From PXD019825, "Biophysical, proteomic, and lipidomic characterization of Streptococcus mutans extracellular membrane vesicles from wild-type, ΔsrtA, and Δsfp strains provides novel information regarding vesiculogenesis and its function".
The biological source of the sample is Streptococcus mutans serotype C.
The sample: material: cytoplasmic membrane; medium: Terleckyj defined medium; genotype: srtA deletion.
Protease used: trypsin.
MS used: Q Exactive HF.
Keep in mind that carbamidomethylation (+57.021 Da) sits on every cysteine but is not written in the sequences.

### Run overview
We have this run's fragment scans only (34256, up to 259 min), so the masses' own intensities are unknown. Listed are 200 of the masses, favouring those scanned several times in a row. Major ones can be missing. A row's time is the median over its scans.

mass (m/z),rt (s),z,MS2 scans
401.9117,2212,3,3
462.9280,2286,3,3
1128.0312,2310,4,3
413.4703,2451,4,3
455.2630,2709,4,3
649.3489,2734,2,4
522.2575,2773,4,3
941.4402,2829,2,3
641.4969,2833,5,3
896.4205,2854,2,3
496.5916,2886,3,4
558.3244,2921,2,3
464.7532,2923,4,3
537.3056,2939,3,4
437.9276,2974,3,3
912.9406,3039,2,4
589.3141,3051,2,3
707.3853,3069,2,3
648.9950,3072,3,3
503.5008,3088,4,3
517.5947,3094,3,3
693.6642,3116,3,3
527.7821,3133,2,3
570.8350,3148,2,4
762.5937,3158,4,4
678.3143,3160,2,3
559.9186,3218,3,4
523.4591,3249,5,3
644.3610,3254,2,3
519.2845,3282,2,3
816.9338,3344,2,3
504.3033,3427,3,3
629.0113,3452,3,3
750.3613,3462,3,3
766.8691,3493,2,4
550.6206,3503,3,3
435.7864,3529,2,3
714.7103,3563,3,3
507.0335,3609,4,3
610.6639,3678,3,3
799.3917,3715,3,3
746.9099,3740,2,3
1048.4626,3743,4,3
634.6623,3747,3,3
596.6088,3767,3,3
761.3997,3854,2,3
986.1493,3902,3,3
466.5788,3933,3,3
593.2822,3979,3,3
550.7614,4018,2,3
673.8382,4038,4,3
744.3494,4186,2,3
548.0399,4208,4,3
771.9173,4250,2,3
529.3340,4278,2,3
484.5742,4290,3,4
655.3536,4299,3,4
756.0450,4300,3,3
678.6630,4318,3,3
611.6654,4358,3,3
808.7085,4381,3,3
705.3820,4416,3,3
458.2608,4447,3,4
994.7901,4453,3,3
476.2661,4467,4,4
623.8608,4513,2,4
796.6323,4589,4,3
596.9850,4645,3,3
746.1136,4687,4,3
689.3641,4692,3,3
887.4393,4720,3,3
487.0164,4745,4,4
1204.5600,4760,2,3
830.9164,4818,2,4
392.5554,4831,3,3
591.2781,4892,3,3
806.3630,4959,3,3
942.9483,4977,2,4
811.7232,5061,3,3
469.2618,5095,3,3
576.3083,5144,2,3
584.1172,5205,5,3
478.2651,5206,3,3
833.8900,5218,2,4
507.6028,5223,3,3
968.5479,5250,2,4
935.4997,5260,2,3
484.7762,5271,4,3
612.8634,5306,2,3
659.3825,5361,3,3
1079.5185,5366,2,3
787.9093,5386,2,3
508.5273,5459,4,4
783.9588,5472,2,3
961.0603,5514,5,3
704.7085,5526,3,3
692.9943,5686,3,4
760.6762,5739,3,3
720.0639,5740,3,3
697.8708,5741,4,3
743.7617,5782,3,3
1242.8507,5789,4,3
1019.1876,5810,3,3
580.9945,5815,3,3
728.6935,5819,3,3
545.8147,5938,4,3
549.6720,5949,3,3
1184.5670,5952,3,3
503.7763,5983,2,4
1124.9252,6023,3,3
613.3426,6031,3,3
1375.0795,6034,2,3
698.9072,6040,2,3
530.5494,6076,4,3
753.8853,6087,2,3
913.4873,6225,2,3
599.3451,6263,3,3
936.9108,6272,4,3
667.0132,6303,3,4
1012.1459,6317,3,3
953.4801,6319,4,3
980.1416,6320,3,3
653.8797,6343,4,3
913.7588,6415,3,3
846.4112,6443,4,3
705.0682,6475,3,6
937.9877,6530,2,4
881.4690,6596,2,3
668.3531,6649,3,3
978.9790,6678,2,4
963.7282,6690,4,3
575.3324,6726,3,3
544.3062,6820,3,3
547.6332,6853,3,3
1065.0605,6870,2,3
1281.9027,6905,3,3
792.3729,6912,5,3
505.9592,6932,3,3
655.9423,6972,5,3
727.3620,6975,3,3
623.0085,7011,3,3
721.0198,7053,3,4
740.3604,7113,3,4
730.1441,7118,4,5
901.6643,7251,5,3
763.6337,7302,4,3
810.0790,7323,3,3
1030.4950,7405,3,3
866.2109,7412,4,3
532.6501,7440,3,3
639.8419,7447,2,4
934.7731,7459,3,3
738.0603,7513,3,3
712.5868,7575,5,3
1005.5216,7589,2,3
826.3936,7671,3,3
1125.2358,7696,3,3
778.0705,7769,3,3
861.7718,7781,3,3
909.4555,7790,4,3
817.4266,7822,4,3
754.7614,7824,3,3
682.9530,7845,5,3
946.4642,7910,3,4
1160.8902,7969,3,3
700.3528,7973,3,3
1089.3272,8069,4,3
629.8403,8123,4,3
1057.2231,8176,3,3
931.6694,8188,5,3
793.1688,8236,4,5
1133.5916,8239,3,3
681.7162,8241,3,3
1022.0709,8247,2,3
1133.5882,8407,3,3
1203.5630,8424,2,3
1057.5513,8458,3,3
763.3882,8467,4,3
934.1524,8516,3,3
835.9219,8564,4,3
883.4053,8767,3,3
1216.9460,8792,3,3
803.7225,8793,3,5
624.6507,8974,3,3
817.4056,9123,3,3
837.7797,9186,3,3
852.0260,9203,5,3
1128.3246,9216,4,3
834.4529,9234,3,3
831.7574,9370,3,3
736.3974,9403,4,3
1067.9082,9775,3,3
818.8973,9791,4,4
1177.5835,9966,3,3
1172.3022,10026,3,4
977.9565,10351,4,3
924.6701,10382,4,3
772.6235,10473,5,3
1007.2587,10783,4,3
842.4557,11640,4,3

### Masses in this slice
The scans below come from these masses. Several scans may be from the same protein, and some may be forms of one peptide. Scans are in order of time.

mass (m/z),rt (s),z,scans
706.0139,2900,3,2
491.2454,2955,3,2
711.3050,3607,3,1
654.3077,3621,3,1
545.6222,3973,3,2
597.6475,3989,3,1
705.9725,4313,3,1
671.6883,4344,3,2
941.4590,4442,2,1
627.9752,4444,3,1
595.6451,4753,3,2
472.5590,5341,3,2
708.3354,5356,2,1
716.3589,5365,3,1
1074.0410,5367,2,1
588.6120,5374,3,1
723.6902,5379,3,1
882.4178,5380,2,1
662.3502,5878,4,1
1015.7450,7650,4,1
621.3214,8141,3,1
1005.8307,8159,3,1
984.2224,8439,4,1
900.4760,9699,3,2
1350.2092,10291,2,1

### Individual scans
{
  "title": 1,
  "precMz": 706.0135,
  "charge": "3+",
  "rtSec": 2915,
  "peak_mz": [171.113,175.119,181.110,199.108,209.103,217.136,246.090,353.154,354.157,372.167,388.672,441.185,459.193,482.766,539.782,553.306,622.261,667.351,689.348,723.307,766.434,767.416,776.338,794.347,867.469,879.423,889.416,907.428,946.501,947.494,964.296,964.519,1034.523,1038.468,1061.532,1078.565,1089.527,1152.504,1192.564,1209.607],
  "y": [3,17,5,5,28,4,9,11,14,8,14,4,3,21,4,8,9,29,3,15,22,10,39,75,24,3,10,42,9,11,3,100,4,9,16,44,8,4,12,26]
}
Assignment: HAYSYTAIMNPTVNSYKR
Assignment confidence: high
From: Glutamine synthetase (glnA, Q8DVU9)
Fragment ions: 175.119 is y1 | 553.306 is y4 | 667.351 is y5 | 867.469 is y7 | 964.519 is y8 | 482.766 is y8++ | 1078.565 is y9 | 539.782 is y9++ | 1209.607 is y10 | 209.103 is b2 | 372.167 is b3 | 459.193 is b4 | 622.261 is b5 | 723.307 is b6 | 794.347 is b7 | 907.428 is b8 | 1038.468 is b9 | 1152.504 is b10 | 946.501 is y8-H2O | 947.494 is y8-NH3 | 1061.532 is y9-NH3 | 1192.564 is y10-NH3 | 354.157 is b3-H2O | 441.185 is b4-H2O | 353.154 is b6-H2O++ | 776.338 is b7-H2O | 388.672 is b7-H2O++ | 889.416 is b8-H2O | 181.110 is a2 | 171.113 is internal PT-CO | 199.108 is internal PT | 246.090 is internal MN

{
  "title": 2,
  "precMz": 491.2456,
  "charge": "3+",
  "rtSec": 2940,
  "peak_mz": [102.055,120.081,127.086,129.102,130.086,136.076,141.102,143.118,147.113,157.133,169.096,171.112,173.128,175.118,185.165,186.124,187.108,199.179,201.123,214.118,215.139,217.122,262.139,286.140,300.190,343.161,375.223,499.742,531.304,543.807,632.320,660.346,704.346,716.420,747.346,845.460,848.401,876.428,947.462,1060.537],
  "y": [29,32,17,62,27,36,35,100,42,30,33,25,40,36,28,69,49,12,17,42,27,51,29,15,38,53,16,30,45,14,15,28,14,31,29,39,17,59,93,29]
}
Assignment: NVEIPATDEQLDK
Assignment confidence: high
From: Glutamine synthetase (glnA, Q8DVU9)
Fragment ions: 147.113 is y1 | 262.139 is y2 | 375.223 is y3 | 632.320 is y5 | 747.346 is y6 | 848.401 is y7 | 214.118 is b2 | 343.161 is b3 | 129.102 is y1-H2O | 130.086 is y1-NH3 | 499.742 is y9-H2O++ | 186.124 is a2 | 102.055 is immonium E

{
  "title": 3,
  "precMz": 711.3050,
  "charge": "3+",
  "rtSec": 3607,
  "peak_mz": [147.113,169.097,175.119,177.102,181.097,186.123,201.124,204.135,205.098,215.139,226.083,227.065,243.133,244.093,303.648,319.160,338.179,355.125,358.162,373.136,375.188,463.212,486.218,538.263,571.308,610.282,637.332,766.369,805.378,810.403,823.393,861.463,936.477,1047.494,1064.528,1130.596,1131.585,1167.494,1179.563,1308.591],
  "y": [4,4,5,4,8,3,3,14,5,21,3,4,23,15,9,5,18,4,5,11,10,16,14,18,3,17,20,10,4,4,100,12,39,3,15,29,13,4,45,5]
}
Assignment: FGINGSGMHCNM[Oxidation]SLFGSDGK
Assignment confidence: low
Alternative assignments: FGINGSGM[Oxidation]HCNMSLFGSDGK [very low]
Localization is not certain.
From: Glutamine synthetase (glnA, Q8DVU9)
Fragment ions for the leading candidate: 147.113 is y1 | 204.135 is y2 | 319.160 is y3 | 463.212 is y5 | 610.282 is y6 | 810.403 is y8 | 205.098 is b2 | 186.123 is y2-H2O | 177.102 is a2
Probable second peptide in the scan: IEDQLGEVAEYR, 2+, precursor 711.35. Ions: 175.119 is y1 | 243.133 is b2 | 358.162 is b3 | 486.218 is b4 | 538.263 is y4 | 637.332 is y5 | 766.369 is y6 | 823.393 is y7 | 936.477 is y8 | 1179.563 is y10

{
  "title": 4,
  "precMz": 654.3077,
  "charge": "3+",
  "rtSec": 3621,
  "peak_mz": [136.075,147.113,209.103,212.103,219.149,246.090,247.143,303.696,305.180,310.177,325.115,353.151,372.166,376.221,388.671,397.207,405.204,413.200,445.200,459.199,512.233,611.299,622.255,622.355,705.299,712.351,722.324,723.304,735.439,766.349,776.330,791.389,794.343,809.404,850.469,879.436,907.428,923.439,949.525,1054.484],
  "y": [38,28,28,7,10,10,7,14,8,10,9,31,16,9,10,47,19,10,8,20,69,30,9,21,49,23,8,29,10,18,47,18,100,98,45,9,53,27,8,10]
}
Compared with scan 1, this peptide measures about 155.12 Da lighter. Shared peaks include that scan's b2, b3, b4, b5, b6, b7 and b8. Moved by the same mass, divided by the ion's charge: scan 1's y5 to 512.233 (y4 here), y7 to 712.351 (y6 here), y8 to 809.404 (y7 here), y8++ to 405.204 (y7++ here), y9 to 923.439 (y8 here).
Assignment: HAYSYTAIMNPTVN[Deamidated]SYK
Assignment confidence: high
From: Glutamine synthetase (glnA, Q8DVU9)
Fragment ions: 147.113 is y1 | 310.177 is y2 | 397.207 is y3 | 512.233 is y4 | 611.299 is y5 | 712.351 is y6 | 809.404 is y7 | 405.204 is y7++ | 923.439 is y8 | 1054.484 is y9 | 209.103 is b2 | 372.166 is b3 | 459.199 is b4 | 622.255 is b5 | 723.304 is b6 | 794.343 is b7 | 907.428 is b8 | 791.389 is y7-H2O | 705.299 is b6-H2O | 353.151 is b6-H2O++ | 776.330 is b7-H2O | 388.671 is b7-H2O++ | 766.349 is a7 | 879.436 is a8 | 212.103 is internal NP | 246.090 is internal MN | 413.200 is internal PTVN[Deamidated] | 136.075 is immonium Y

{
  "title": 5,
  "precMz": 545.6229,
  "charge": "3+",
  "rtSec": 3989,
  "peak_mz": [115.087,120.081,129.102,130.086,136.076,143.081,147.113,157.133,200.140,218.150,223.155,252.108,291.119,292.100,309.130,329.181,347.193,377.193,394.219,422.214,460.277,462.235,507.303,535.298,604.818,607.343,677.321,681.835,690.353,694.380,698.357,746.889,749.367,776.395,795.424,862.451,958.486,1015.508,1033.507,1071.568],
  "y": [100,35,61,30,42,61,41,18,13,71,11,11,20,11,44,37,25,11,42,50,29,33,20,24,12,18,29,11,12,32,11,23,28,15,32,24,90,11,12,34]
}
Assignment: AALGNHIYTSFLEAK
Assignment confidence: high
From: Glutamine synthetase (glnA, Q8DVU9)
Fragment ions: 147.113 is y1 | 218.150 is y2 | 347.193 is y3 | 460.277 is y4 | 607.343 is y5 | 694.380 is y6 | 795.424 is y7 | 958.486 is y8 | 1071.568 is y9 | 604.818 is y10++ | 690.353 is y12++ | 746.889 is y13++ | 143.081 is b2 | 129.102 is y1-H2O | 130.086 is y1-NH3 | 200.140 is y2-H2O | 329.181 is y3-H2O | 681.835 is y12-NH3++ | 462.235 is b9-H2O++ | 115.087 is a2 | 252.108 is internal NH | 309.130 is internal GNH | 422.214 is internal LGNH | 120.081 is immonium F | 136.076 is immonium Y

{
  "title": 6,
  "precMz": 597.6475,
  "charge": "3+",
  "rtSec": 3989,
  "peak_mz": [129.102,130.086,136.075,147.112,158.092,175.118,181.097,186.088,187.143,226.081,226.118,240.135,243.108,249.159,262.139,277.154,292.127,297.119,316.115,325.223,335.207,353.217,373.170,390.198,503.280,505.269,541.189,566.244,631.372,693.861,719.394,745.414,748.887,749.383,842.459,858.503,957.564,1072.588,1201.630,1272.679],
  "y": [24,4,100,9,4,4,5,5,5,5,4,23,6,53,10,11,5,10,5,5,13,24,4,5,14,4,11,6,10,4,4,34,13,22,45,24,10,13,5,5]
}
Assignment: LYQNAEDVINKLQDK
Assignment confidence: high
From: NADH oxidase (Q54453)
Fragment ions: 147.112 is y1 | 262.139 is y2 | 390.198 is y3 | 503.280 is y4 | 631.372 is y5 | 745.414 is y6 | 858.503 is y7 | 957.564 is y8 | 1072.588 is y9 | 1201.630 is y10 | 1272.679 is y11 | 693.861 is y12++ | 277.154 is b2 | 129.102 is y1-H2O | 130.086 is y1-NH3 | 373.170 is y3-NH3 | 748.887 is y13-H2O++ | 749.383 is y13-NH3++ | 249.159 is a2 | 158.092 is internal NA-CO | 186.088 is internal NA | 243.108 is internal QN | 292.127 is internal YQ | 316.115 is internal AED | 136.075 is immonium Y

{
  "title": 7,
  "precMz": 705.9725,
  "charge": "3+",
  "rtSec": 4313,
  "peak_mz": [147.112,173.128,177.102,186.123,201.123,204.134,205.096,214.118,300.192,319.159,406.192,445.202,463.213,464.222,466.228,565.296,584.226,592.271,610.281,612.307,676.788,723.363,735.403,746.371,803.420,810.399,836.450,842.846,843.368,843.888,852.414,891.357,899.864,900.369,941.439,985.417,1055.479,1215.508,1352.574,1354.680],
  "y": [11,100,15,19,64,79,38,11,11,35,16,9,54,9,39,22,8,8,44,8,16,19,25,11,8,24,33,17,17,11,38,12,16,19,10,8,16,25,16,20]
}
Assignment: FGINGSGMHCNMSLFGSDGK
Assignment confidence: high
From: Glutamine synthetase (glnA, Q8DVU9)
Fragment ions: 147.112 is y1 | 204.134 is y2 | 319.159 is y3 | 406.192 is y4 | 463.213 is y5 | 610.281 is y6 | 723.363 is y7 | 810.399 is y8 | 941.439 is y9 | 1055.479 is y10 | 1215.508 is y11 | 1352.574 is y12 | 676.788 is y12++ | 842.846 is y16++ | 899.864 is y17++ | 205.096 is b2 | 186.123 is y2-H2O | 445.202 is y5-H2O | 592.271 is y6-H2O | 891.357 is y17-NH3++ | 177.102 is a2 | 173.128 is internal SL-CO | 201.123 is internal SL | 900.369 is y17++ 13C

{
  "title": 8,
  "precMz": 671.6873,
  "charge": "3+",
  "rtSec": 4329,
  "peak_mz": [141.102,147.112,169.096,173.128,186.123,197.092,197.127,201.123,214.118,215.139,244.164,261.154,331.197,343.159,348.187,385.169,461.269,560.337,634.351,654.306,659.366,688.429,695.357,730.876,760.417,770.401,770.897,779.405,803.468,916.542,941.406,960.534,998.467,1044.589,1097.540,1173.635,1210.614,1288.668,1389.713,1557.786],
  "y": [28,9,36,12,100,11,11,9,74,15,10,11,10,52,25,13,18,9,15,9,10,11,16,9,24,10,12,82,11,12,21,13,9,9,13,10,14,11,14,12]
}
Compared with scan 2, this peptide measures about 541.33 Da heavier. Recurring here: that scan's b2, b3 and y1. Shifted by that mass: scan 2's y2 to 803.468 (y7 here), y3 to 916.542 (y8 here), y5 to 1173.635 (y10 here), y6 to 1288.668 (y11 here), y7 to 1389.713 (y12 here).
Assignment: NVEIPATDEQLDKVLSNK
Assignment confidence: high
From: Glutamine synthetase (glnA, Q8DVU9)
Fragment ions: 147.112 is y1 | 261.154 is y2 | 348.187 is y3 | 461.269 is y4 | 560.337 is y5 | 688.429 is y6 | 803.468 is y7 | 916.542 is y8 | 1044.589 is y9 | 1173.635 is y10 | 1288.668 is y11 | 1389.713 is y12 | 695.357 is y12++ | 730.876 is y13++ | 1557.786 is y14 | 779.405 is y14++ | 214.118 is b2 | 343.159 is b3 | 770.401 is y14-H2O++ | 770.897 is y14-NH3++ | 197.092 is b2-NH3 | 186.123 is a2 | 141.102 is internal PA-CO | 169.096 is internal PA | 173.128 is internal LS-CO | 201.123 is internal LS | 385.169 is internal PATD
Probable second peptide in the scan: LDFAHANDGISLTTQVSPK, 3+, precursor 672.01. Ions: 244.164 is y2 | 331.197 is y3 | 659.366 is y6 | 760.417 is y7 | 941.406 is b9 | 960.534 is y9

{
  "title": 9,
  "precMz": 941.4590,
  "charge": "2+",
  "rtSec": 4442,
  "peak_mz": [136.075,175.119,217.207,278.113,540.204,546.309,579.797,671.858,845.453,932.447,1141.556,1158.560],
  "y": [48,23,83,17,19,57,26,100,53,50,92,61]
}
Assignment: GGYFDLAPTDLADNTRR
Assignment confidence: fairly high
From: Glutamine synthetase (glnA, Q8DVU9)
Fragment ions: 175.119 is y1 | 546.309 is y4 | 845.453 is y7 | 579.797 is y10++ | 671.858 is y12++ | 278.113 is b3 | 540.204 is b5 | 1141.556 is y10-NH3 | 932.447 is precursor-H2O++ | 136.075 is immonium Y

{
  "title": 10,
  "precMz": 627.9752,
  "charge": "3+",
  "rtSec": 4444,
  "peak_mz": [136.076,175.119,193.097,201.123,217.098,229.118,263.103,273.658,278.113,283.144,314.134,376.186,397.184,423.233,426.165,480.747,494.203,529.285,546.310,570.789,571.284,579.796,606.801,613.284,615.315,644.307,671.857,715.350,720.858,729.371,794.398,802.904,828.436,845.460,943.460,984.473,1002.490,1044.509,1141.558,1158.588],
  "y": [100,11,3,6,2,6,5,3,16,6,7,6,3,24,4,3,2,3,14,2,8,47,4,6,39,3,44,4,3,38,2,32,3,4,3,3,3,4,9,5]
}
Same neutral mass as scan 9, at another charge and at about the same time. The peaks in common include scan 9's b3, y1, y4, y7, y10++ and y12++.
Assignment: GGYFDLAPTDLADNTRR
Assignment confidence: high
From: Glutamine synthetase (glnA, Q8DVU9)
Fragment ions: 175.119 is y1 | 546.310 is y4 | 273.658 is y4++ | 845.460 is y7 | 423.233 is y7++ | 480.747 is y8++ | 1158.588 is y10 | 579.796 is y10++ | 615.315 is y11++ | 671.857 is y12++ | 729.371 is y13++ | 802.904 is y14++ | 278.113 is b3 | 529.285 is y4-NH3 | 644.307 is y5-NH3 | 715.350 is y6-NH3 | 828.436 is y7-NH3 | 943.460 is y8-NH3 | 1044.509 is y9-NH3 | 1141.558 is y10-NH3 | 570.789 is y10-H2O++ | 571.284 is y10-NH3++ | 606.801 is y11-NH3++ | 720.858 is y13-NH3++ | 794.398 is y14-NH3++ | 201.123 is internal DL-CO | 229.118 is internal DL | 263.103 is internal FD | 314.134 is internal PTD | 376.186 is internal FDL | 426.165 is internal YFD | 613.284 is internal PTDLAD | 136.076 is immonium Y

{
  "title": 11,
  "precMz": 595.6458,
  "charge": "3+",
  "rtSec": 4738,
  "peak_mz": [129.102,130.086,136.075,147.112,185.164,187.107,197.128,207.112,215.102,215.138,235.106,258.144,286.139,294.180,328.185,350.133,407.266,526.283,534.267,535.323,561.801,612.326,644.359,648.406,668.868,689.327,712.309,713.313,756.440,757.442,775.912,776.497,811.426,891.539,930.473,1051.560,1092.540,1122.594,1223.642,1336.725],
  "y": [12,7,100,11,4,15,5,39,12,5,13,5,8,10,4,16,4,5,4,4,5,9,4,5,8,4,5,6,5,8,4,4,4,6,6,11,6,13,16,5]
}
Assignment: YADVLTACDKIQLFK
Assignment confidence: high
From: Glutamine synthetase (glnA, Q8DVU9)
Fragment ions: 147.112 is y1 | 294.180 is y2 | 407.266 is y3 | 535.323 is y4 | 648.406 is y5 | 776.497 is y6 | 1051.560 is y8 | 526.283 is y8++ | 1122.594 is y9 | 561.801 is y9++ | 1223.642 is y10 | 612.326 is y10++ | 1336.725 is y11 | 668.868 is y11++ | 775.912 is y13++ | 811.426 is y14++ | 235.106 is b2 | 350.133 is b3 | 129.102 is y1-H2O | 130.086 is y1-NH3 | 207.112 is a2 | 187.107 is internal DV-CO | 197.128 is internal LT-H2O | 215.102 is internal DV | 215.138 is internal LT | 286.139 is internal ADV | 328.185 is internal DVL | 136.075 is immonium Y

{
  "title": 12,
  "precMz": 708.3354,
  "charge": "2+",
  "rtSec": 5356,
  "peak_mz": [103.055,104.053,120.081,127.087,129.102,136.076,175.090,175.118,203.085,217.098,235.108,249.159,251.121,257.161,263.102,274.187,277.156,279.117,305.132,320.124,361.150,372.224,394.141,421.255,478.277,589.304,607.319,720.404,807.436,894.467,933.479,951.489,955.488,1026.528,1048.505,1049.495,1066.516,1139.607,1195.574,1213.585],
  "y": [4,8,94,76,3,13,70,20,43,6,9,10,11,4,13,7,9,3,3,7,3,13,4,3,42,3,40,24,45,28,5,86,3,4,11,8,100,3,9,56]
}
Assignment: AMFDGSSIEGFVR
Assignment confidence: high
From: Glutamine synthetase (glnA, Q8DVU9)
Fragment ions: 175.118 is y1 | 274.187 is y2 | 421.255 is y3 | 478.277 is y4 | 607.319 is y5 | 720.404 is y6 | 807.436 is y7 | 894.467 is y8 | 951.489 is y9 | 1066.516 is y10 | 1213.585 is y11 | 203.085 is b2 | 257.161 is y2-NH3 | 589.304 is y5-H2O | 933.479 is y9-H2O | 1048.505 is y10-H2O | 1049.495 is y10-NH3 | 1195.574 is y11-H2O | 175.090 is a2 | 235.108 is internal FD-CO | 251.121 is internal MF-CO | 263.102 is internal FD | 279.117 is internal MF | 320.124 is internal FDG | 394.141 is internal MFD | 104.053 is immonium M | 120.081 is immonium F

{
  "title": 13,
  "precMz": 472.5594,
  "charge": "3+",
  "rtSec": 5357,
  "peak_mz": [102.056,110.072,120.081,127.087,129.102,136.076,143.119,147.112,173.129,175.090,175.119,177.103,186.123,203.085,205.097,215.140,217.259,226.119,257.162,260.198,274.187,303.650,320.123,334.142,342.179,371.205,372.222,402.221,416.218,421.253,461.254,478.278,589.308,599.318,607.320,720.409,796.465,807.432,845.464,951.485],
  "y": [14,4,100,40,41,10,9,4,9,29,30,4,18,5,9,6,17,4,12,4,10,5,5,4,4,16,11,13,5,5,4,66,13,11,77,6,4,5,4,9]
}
Same neutral mass as scan 12, at another charge and at about the same time. Recurring here: that scan's y1, y2, y3, y4, y5, y6, y7 and y9.
Assignment: AMFDGSSIEGFVR
Assignment confidence: high
From: Glutamine synthetase (glnA, Q8DVU9)
Fragment ions: 175.119 is y1 | 274.187 is y2 | 421.253 is y3 | 478.278 is y4 | 607.320 is y5 | 720.409 is y6 | 807.432 is y7 | 951.485 is y9 | 203.085 is b2 | 257.162 is y2-NH3 | 461.254 is y4-NH3 | 589.308 is y5-H2O | 175.090 is a2 | 177.103 is internal GF-CO | 205.097 is internal GF | 320.123 is internal FDG | 334.142 is internal EGF | 102.056 is immonium E | 120.081 is immonium F

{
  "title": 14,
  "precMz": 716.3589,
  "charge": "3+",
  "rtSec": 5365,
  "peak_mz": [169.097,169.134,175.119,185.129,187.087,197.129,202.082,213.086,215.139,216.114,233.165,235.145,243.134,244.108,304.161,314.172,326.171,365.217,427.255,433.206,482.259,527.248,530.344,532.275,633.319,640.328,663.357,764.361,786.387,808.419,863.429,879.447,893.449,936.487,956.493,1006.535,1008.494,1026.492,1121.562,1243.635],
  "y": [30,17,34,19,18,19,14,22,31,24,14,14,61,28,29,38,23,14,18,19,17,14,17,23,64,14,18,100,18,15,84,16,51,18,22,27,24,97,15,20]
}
Assignment: IEAPAPVESNIYVMTVEER
Assignment confidence: high
From: Glutamine synthetase (glnA, Q8DVU9)
Fragment ions: 175.119 is y1 | 304.161 is y2 | 433.206 is y3 | 532.275 is y4 | 633.319 is y5 | 764.361 is y6 | 863.429 is y7 | 1026.492 is y8 | 243.134 is b2 | 314.172 is b3 | 482.259 is b5 | 1008.494 is b10 | 215.139 is a2 | 169.097 is internal AP | 169.134 is internal PV-CO | 197.129 is internal PV | 202.082 is internal SN | 326.171 is internal PVE | 365.217 is internal PAPV | 527.248 is internal PVESN | 640.328 is internal PVESNI

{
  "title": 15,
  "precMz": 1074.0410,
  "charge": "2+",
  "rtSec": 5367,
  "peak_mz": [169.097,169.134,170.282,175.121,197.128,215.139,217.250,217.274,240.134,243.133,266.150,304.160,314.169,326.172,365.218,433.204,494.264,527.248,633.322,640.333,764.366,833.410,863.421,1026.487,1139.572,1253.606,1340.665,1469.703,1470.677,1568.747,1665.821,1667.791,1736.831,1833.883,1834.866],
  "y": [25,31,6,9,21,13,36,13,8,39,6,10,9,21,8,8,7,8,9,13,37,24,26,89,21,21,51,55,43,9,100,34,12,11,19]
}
Same neutral mass as scan 14, in a different charge state and at about the same time. Recurring here: that scan's b3, y1, y2, y3, y5, y6, y7 and y8.
Assignment: IEAPAPVESNIYVMTVEER
Assignment confidence: high
From: Glutamine synthetase (glnA, Q8DVU9)
Fragment ions: 175.121 is y1 | 304.160 is y2 | 433.204 is y3 | 633.322 is y5 | 764.366 is y6 | 863.421 is y7 | 1026.487 is y8 | 1139.572 is y9 | 1253.606 is y10 | 1340.665 is y11 | 1469.703 is y12 | 1568.747 is y13 | 1665.821 is y14 | 833.410 is y14++ | 1736.831 is y15 | 1833.883 is y16 | 243.133 is b2 | 314.169 is b3 | 215.139 is a2 | 169.097 is internal AP | 169.134 is internal PV-CO | 197.128 is internal PV | 240.134 is internal APA | 266.150 is internal PAP | 326.172 is internal PVE | 365.218 is internal PAPV | 527.248 is internal PVESN

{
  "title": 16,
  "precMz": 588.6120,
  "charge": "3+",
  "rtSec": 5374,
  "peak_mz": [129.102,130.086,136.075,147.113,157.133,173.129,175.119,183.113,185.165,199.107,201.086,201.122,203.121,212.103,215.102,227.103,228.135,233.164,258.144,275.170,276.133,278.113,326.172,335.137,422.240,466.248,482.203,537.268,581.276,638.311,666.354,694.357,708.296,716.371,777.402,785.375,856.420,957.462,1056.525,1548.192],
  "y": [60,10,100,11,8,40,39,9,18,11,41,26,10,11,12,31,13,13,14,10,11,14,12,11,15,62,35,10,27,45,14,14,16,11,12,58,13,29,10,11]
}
Assignment: FGYNPEVTAFTDFQK
Assignment confidence: high
From: NADH oxidase (Q54453)
Fragment ions: 147.113 is y1 | 275.170 is y2 | 422.240 is y3 | 537.268 is y4 | 638.311 is y5 | 785.375 is y6 | 856.420 is y7 | 957.462 is y8 | 1056.525 is y9 | 482.203 is b4 | 708.296 is b6 | 129.102 is y1-H2O | 130.086 is y1-NH3 | 258.144 is y2-NH3 | 173.129 is internal VT-CO | 183.113 is internal VT-H2O | 199.107 is internal PE-CO | 201.122 is internal VT | 212.103 is internal NP | 227.103 is internal PE | 276.133 is internal FQ | 278.113 is internal YN | 326.172 is internal PEV | 136.075 is immonium Y

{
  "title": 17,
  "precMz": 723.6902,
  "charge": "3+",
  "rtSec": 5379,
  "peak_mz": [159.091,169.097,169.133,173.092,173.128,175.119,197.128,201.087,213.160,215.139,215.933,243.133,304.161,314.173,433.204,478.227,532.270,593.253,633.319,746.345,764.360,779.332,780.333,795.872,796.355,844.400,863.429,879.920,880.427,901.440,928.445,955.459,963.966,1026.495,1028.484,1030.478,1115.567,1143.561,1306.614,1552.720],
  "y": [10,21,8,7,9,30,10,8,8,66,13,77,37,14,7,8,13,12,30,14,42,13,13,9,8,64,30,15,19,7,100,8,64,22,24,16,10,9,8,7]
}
Compared with scan 15, this peptide measures about 21.98 Da heavier. The peaks in common include scan 15's b3, y1, y2, y3, y5, y6, y7 and y8. Moved by the same mass, divided by the ion's charge: scan 15's y14++ to 844.400.
Assignment: IEAPAPVESNIYVMTVEER plus a sodium ion in place of a proton (+21.982 Da), site not determined
Assignment confidence: fairly high
From: Glutamine synthetase (glnA, Q8DVU9)
Fragment ions: 175.119 is y1 | 304.161 is y2 | 433.204 is y3 | 532.270 is y4 | 633.319 is y5 | 764.360 is y6 | 863.429 is y7 | 1026.495 is y8 | 746.345 is y12++ | 795.872 is y13++ | 844.400 is y14++ | 879.920 is y15++ | 928.445 is y16++ | 963.966 is y17++ | 1028.484 is y18++ | 243.133 is b2 | 314.173 is b3 | 1030.478 is b10 | 1143.561 is b11 | 1306.614 is b12 | 955.459 is y17-NH3++ | 215.139 is a2 | 1115.567 is a11 | 169.097 is internal AP | 169.133 is internal PV-CO | 173.092 is internal EA-CO | 197.128 is internal PV | 201.087 is internal EA | 478.227 is internal SNIY | 880.427 is y15++ 13C

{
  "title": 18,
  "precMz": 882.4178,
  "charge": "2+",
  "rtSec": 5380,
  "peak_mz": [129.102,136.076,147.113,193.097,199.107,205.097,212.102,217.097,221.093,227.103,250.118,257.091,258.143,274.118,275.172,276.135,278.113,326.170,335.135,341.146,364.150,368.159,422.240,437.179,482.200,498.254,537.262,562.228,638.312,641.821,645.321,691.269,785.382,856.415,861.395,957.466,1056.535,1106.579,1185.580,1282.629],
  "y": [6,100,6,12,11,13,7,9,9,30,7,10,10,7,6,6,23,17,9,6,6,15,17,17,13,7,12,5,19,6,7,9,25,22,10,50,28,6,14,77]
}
Same neutral mass as scan 16, at another charge and at about the same time. The peaks in common include that scan's y2, y3, y4, y5, y6, y7, y8 and y9.
Assignment: FGYNPEVTAFTDFQK
Assignment confidence: high
From: NADH oxidase (Q54453)
Fragment ions: 147.113 is y1 | 275.172 is y2 | 422.240 is y3 | 537.262 is y4 | 638.312 is y5 | 785.382 is y6 | 856.415 is y7 | 957.466 is y8 | 1056.535 is y9 | 1185.580 is y10 | 1282.629 is y11 | 641.821 is y11++ | 205.097 is b2 | 368.159 is b3 | 482.200 is b4 | 129.102 is y1-H2O | 258.143 is y2-NH3 | 562.228 is b5-NH3 | 691.269 is b6-NH3 | 193.097 is internal GY-CO | 199.107 is internal PE-CO | 212.102 is internal NP | 221.093 is internal GY | 227.103 is internal PE | 250.118 is internal YN-CO | 276.135 is internal FQ | 278.113 is internal YN | 326.170 is internal PEV | 335.135 is internal GYN | 341.146 is internal NPE | 364.150 is internal FTD | 498.254 is internal PEVTA | 645.321 is internal PEVTAF | 136.076 is immonium Y

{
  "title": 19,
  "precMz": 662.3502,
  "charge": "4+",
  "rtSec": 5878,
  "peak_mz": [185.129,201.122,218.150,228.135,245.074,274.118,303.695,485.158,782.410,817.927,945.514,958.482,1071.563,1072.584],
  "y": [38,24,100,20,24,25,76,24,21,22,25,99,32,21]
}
Relative to scan 5, this peptide measures about 1011.52 Da heavier. The peaks in common include scan 5's y2, y8 and y9.
Assignment: ALQEDEVVKAALGNHIYTSFLEAK
Assignment confidence: fairly high
From: Glutamine synthetase (glnA, Q8DVU9)
Fragment ions: 218.150 is y2 | 958.482 is y8 | 1071.563 is y9 | 782.410 is y14++ | 817.927 is y15++ | 185.129 is b2 | 201.122 is y2-NH3 | 245.074 is internal ED

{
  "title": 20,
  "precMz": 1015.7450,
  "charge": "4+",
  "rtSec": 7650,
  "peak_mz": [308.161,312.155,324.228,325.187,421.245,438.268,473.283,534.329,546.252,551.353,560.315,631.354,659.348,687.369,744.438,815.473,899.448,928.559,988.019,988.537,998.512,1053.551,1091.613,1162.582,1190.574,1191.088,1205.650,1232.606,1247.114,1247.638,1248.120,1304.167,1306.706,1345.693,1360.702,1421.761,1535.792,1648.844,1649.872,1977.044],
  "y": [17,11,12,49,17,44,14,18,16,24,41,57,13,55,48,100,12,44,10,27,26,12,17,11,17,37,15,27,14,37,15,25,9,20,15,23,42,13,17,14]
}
Assignment: KQETSIPDVYAIGDCATVYDNAINDTNYIALASNALR
Assignment confidence: fairly high
From: NADH oxidase (Q54453)
Fragment ions: 473.283 is y4 | 560.315 is y5 | 631.354 is y6 | 744.438 is y7 | 815.473 is y8 | 928.559 is y9 | 1091.613 is y10 | 1205.650 is y11 | 1306.706 is y12 | 1421.761 is y13 | 1535.792 is y14 | 1648.844 is y15 | 687.369 is b6 | 899.448 is b8 | 998.512 is b9 | 1232.606 is b11 | 1345.693 is b12 | 312.155 is internal PDV | 546.252 is internal PDVYA

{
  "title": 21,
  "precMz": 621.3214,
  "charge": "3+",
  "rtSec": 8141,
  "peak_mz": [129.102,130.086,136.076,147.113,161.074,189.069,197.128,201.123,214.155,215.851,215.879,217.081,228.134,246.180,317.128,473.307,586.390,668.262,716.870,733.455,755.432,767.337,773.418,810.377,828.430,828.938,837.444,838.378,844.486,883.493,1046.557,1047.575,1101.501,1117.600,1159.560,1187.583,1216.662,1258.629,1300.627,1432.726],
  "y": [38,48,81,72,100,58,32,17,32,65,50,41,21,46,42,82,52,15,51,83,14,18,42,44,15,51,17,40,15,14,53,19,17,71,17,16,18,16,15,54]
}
Assignment: GMQLSEVAYQFLGGLVK with a sodium ion in place of a proton (+21.982 Da); the site is not settled
Assignment confidence: fairly high
From: Glutamine synthetase (glnA, Q8DVU9)
Fragment ions: 147.113 is y1 | 246.180 is y2 | 473.307 is y5 | 586.390 is y6 | 733.455 is y7 | 1432.726 is y13 | 716.870 is y13++ | 773.418 is y14++ | 837.444 is y15++ | 189.069 is b2 | 317.128 is b3 | 668.262 is b6 | 767.337 is b7 | 838.378 is b8 | 129.102 is y1-H2O | 130.086 is y1-NH3 | 844.486 is y8-NH3 | 828.430 is y15-H2O++ | 828.938 is y15-NH3++ | 161.074 is a2 | 810.377 is a8 | 201.123 is internal LS | 228.134 is internal LGG | 136.076 is immonium Y

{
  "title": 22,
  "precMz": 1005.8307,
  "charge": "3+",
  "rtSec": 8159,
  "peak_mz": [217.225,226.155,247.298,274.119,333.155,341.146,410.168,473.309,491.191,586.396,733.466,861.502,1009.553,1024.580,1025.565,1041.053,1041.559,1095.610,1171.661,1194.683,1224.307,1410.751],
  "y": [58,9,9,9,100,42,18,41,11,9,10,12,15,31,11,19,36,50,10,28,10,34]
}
Against scan 21, the neutral mass is about 1153.53 Da heavier. The peaks in common include scan 21's y5, y6 and y7.
Assignment: NAFFDPQDPKGM[Oxidation]QLSEVAYQFLGGLVK
Assignment confidence: fairly high
From: Glutamine synthetase (glnA, Q8DVU9)
Fragment ions: 473.309 is y5 | 586.396 is y6 | 733.466 is y7 | 861.502 is y8 | 1024.580 is y9 | 1095.610 is y10 | 1194.683 is y11 | 1410.751 is y13 | 1041.053 is y19++ | 333.155 is b3 | 226.155 is internal PK | 341.146 is internal DPQ | 410.168 is internal FFD | 1041.559 is y19++ 13C

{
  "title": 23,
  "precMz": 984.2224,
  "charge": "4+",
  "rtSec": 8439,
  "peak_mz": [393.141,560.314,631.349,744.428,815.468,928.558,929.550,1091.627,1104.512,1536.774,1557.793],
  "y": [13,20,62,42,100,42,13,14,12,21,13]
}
Assignment: QETSIPDVYAIGDCATVYDNAINDTNYIALASNALR via the M+2 peak
Assignment confidence: very low
Alternative assignments: QETSIPDVYAIGDCATVYDNAIN[Deamidated]DTNYIALASNALR via the M+1 peak [very low]; QETSIPDVYAIGDCATVYDNAINDTN[Deamidated]YIALASNALR via the M+1 peak [very low]
A deamidated peptide is hard to tell from a heavier isotope of the unmodified one.
From: NADH oxidase (Q54453), if the peptide is right
Fragment ions for the leading candidate: 560.314 is y5 | 631.349 is y6 | 744.428 is y7 | 815.468 is y8 | 928.558 is y9 | 1091.627 is y10 | 1104.512 is b10 | 393.141 is internal YDN

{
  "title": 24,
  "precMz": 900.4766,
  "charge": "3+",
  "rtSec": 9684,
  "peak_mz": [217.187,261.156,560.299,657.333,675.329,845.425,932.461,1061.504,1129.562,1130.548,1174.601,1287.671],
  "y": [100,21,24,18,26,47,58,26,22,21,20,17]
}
Assignment: SVDPTANPYLALAVLLESGLDGIENK
Assignment confidence: fairly high
From: Glutamine synthetase (glnA, Q8DVU9)
Fragment ions: 261.156 is y2 | 560.299 is y5 | 675.329 is y6 | 845.425 is y8 | 932.461 is y9 | 1061.504 is y10 | 1174.601 is y11 | 1287.671 is y12 | 1129.562 is b11

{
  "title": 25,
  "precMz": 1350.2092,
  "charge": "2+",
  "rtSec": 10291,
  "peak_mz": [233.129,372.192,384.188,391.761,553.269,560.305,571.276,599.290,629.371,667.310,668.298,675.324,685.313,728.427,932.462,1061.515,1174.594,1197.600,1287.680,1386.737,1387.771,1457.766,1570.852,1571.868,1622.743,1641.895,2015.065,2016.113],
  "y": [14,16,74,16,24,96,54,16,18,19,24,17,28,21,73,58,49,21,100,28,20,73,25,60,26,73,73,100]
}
Same neutral mass as scan 24, at another charge, but 10 min later. Shared peaks include that scan's y5, y6, y9, y10, y11 and y12.
Assignment: SVDPTANPYLALAVLLESGLDGIENK
Assignment confidence: fairly high
From: Glutamine synthetase (glnA, Q8DVU9)
Fragment ions: 560.305 is y5 | 675.324 is y6 | 932.462 is y9 | 1061.515 is y10 | 1174.594 is y11 | 1287.680 is y12 | 1386.737 is y13 | 1457.766 is y14 | 1570.852 is y15 | 1641.895 is y16 | 571.276 is b6 | 685.313 is b7 | 372.192 is y3-H2O | 553.269 is b6-H2O | 667.310 is b7-H2O | 668.298 is b7-NH3 | 384.188 is internal PTAN

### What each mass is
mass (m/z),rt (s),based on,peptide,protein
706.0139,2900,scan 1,HAYSYTAIMNPTVNSYKR,glnA
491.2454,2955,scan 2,NVEIPATDEQLDK,glnA
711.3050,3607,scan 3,FGINGSGMHCNM[Oxidation]SLFGSDGK (site uncertain),glnA
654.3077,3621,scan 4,HAYSYTAIMNPTVN[Deamidated]SYK,glnA
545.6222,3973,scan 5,AALGNHIYTSFLEAK,glnA
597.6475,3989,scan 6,LYQNAEDVINKLQDK,NADH oxidase (Q54453)
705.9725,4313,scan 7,FGINGSGMHCNMSLFGSDGK,glnA
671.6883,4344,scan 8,NVEIPATDEQLDKVLSNK,glnA
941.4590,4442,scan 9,GGYFDLAPTDLADNTRR,glnA
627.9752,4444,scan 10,GGYFDLAPTDLADNTRR,glnA
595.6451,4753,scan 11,YADVLTACDKIQLFK,glnA
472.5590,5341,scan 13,AMFDGSSIEGFVR,glnA
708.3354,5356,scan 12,AMFDGSSIEGFVR,glnA
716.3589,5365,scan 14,IEAPAPVESNIYVMTVEER,glnA
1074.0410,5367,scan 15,IEAPAPVESNIYVMTVEER,glnA
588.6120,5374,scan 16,FGYNPEVTAFTDFQK,NADH oxidase (Q54453)
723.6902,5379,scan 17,IEAPAPVESNIYVMTVEER with a sodium ion in place of a proton (+21.982 Da); the site is not settled,glnA
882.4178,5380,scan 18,FGYNPEVTAFTDFQK,NADH oxidase (Q54453)
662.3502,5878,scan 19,ALQEDEVVKAALGNHIYTSFLEAK,glnA
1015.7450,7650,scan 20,KQETSIPDVYAIGDCATVYDNAINDTNYIALASNALR,NADH oxidase (Q54453)
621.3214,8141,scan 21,"GMQLSEVAYQFLGGLVK and a sodium ion in place of a proton (+21.982 Da), position not fixed by the fragments",glnA
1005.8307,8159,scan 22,NAFFDPQDPKGM[Oxidation]QLSEVAYQFLGGLVK,glnA
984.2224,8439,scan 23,QETSIPDVYAIGDCATVYDNAINDTNYIALASNALR via the M+2 peak (only a guess),"NADH oxidase (Q54453), if the peptide is right"
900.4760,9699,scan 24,SVDPTANPYLALAVLLESGLDGIENK,glnA
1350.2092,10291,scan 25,SVDPTANPYLALAVLLESGLDGIENK,glnA

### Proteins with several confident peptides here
- Scans 1, 2, 3, 4, 5, 7, 8, 9, 10, 11, 12, 13, 14, 15, 17, 19, 21, 22, 24 and 25: 14 peptides of Glutamine synthetase (glnA, Q8DVU9). These scans cover residues 33-63, 155-171, 202-216, 238-302, 340-384 and 402-425 of its 448 residues.
- Scans 6, 16, 18 and 20: 3 peptides of NADH oxidase (Q54453). These scans cover residues 144-158, 281-317 and 362-376 of its 457 residues. Scan 23 may belong here too.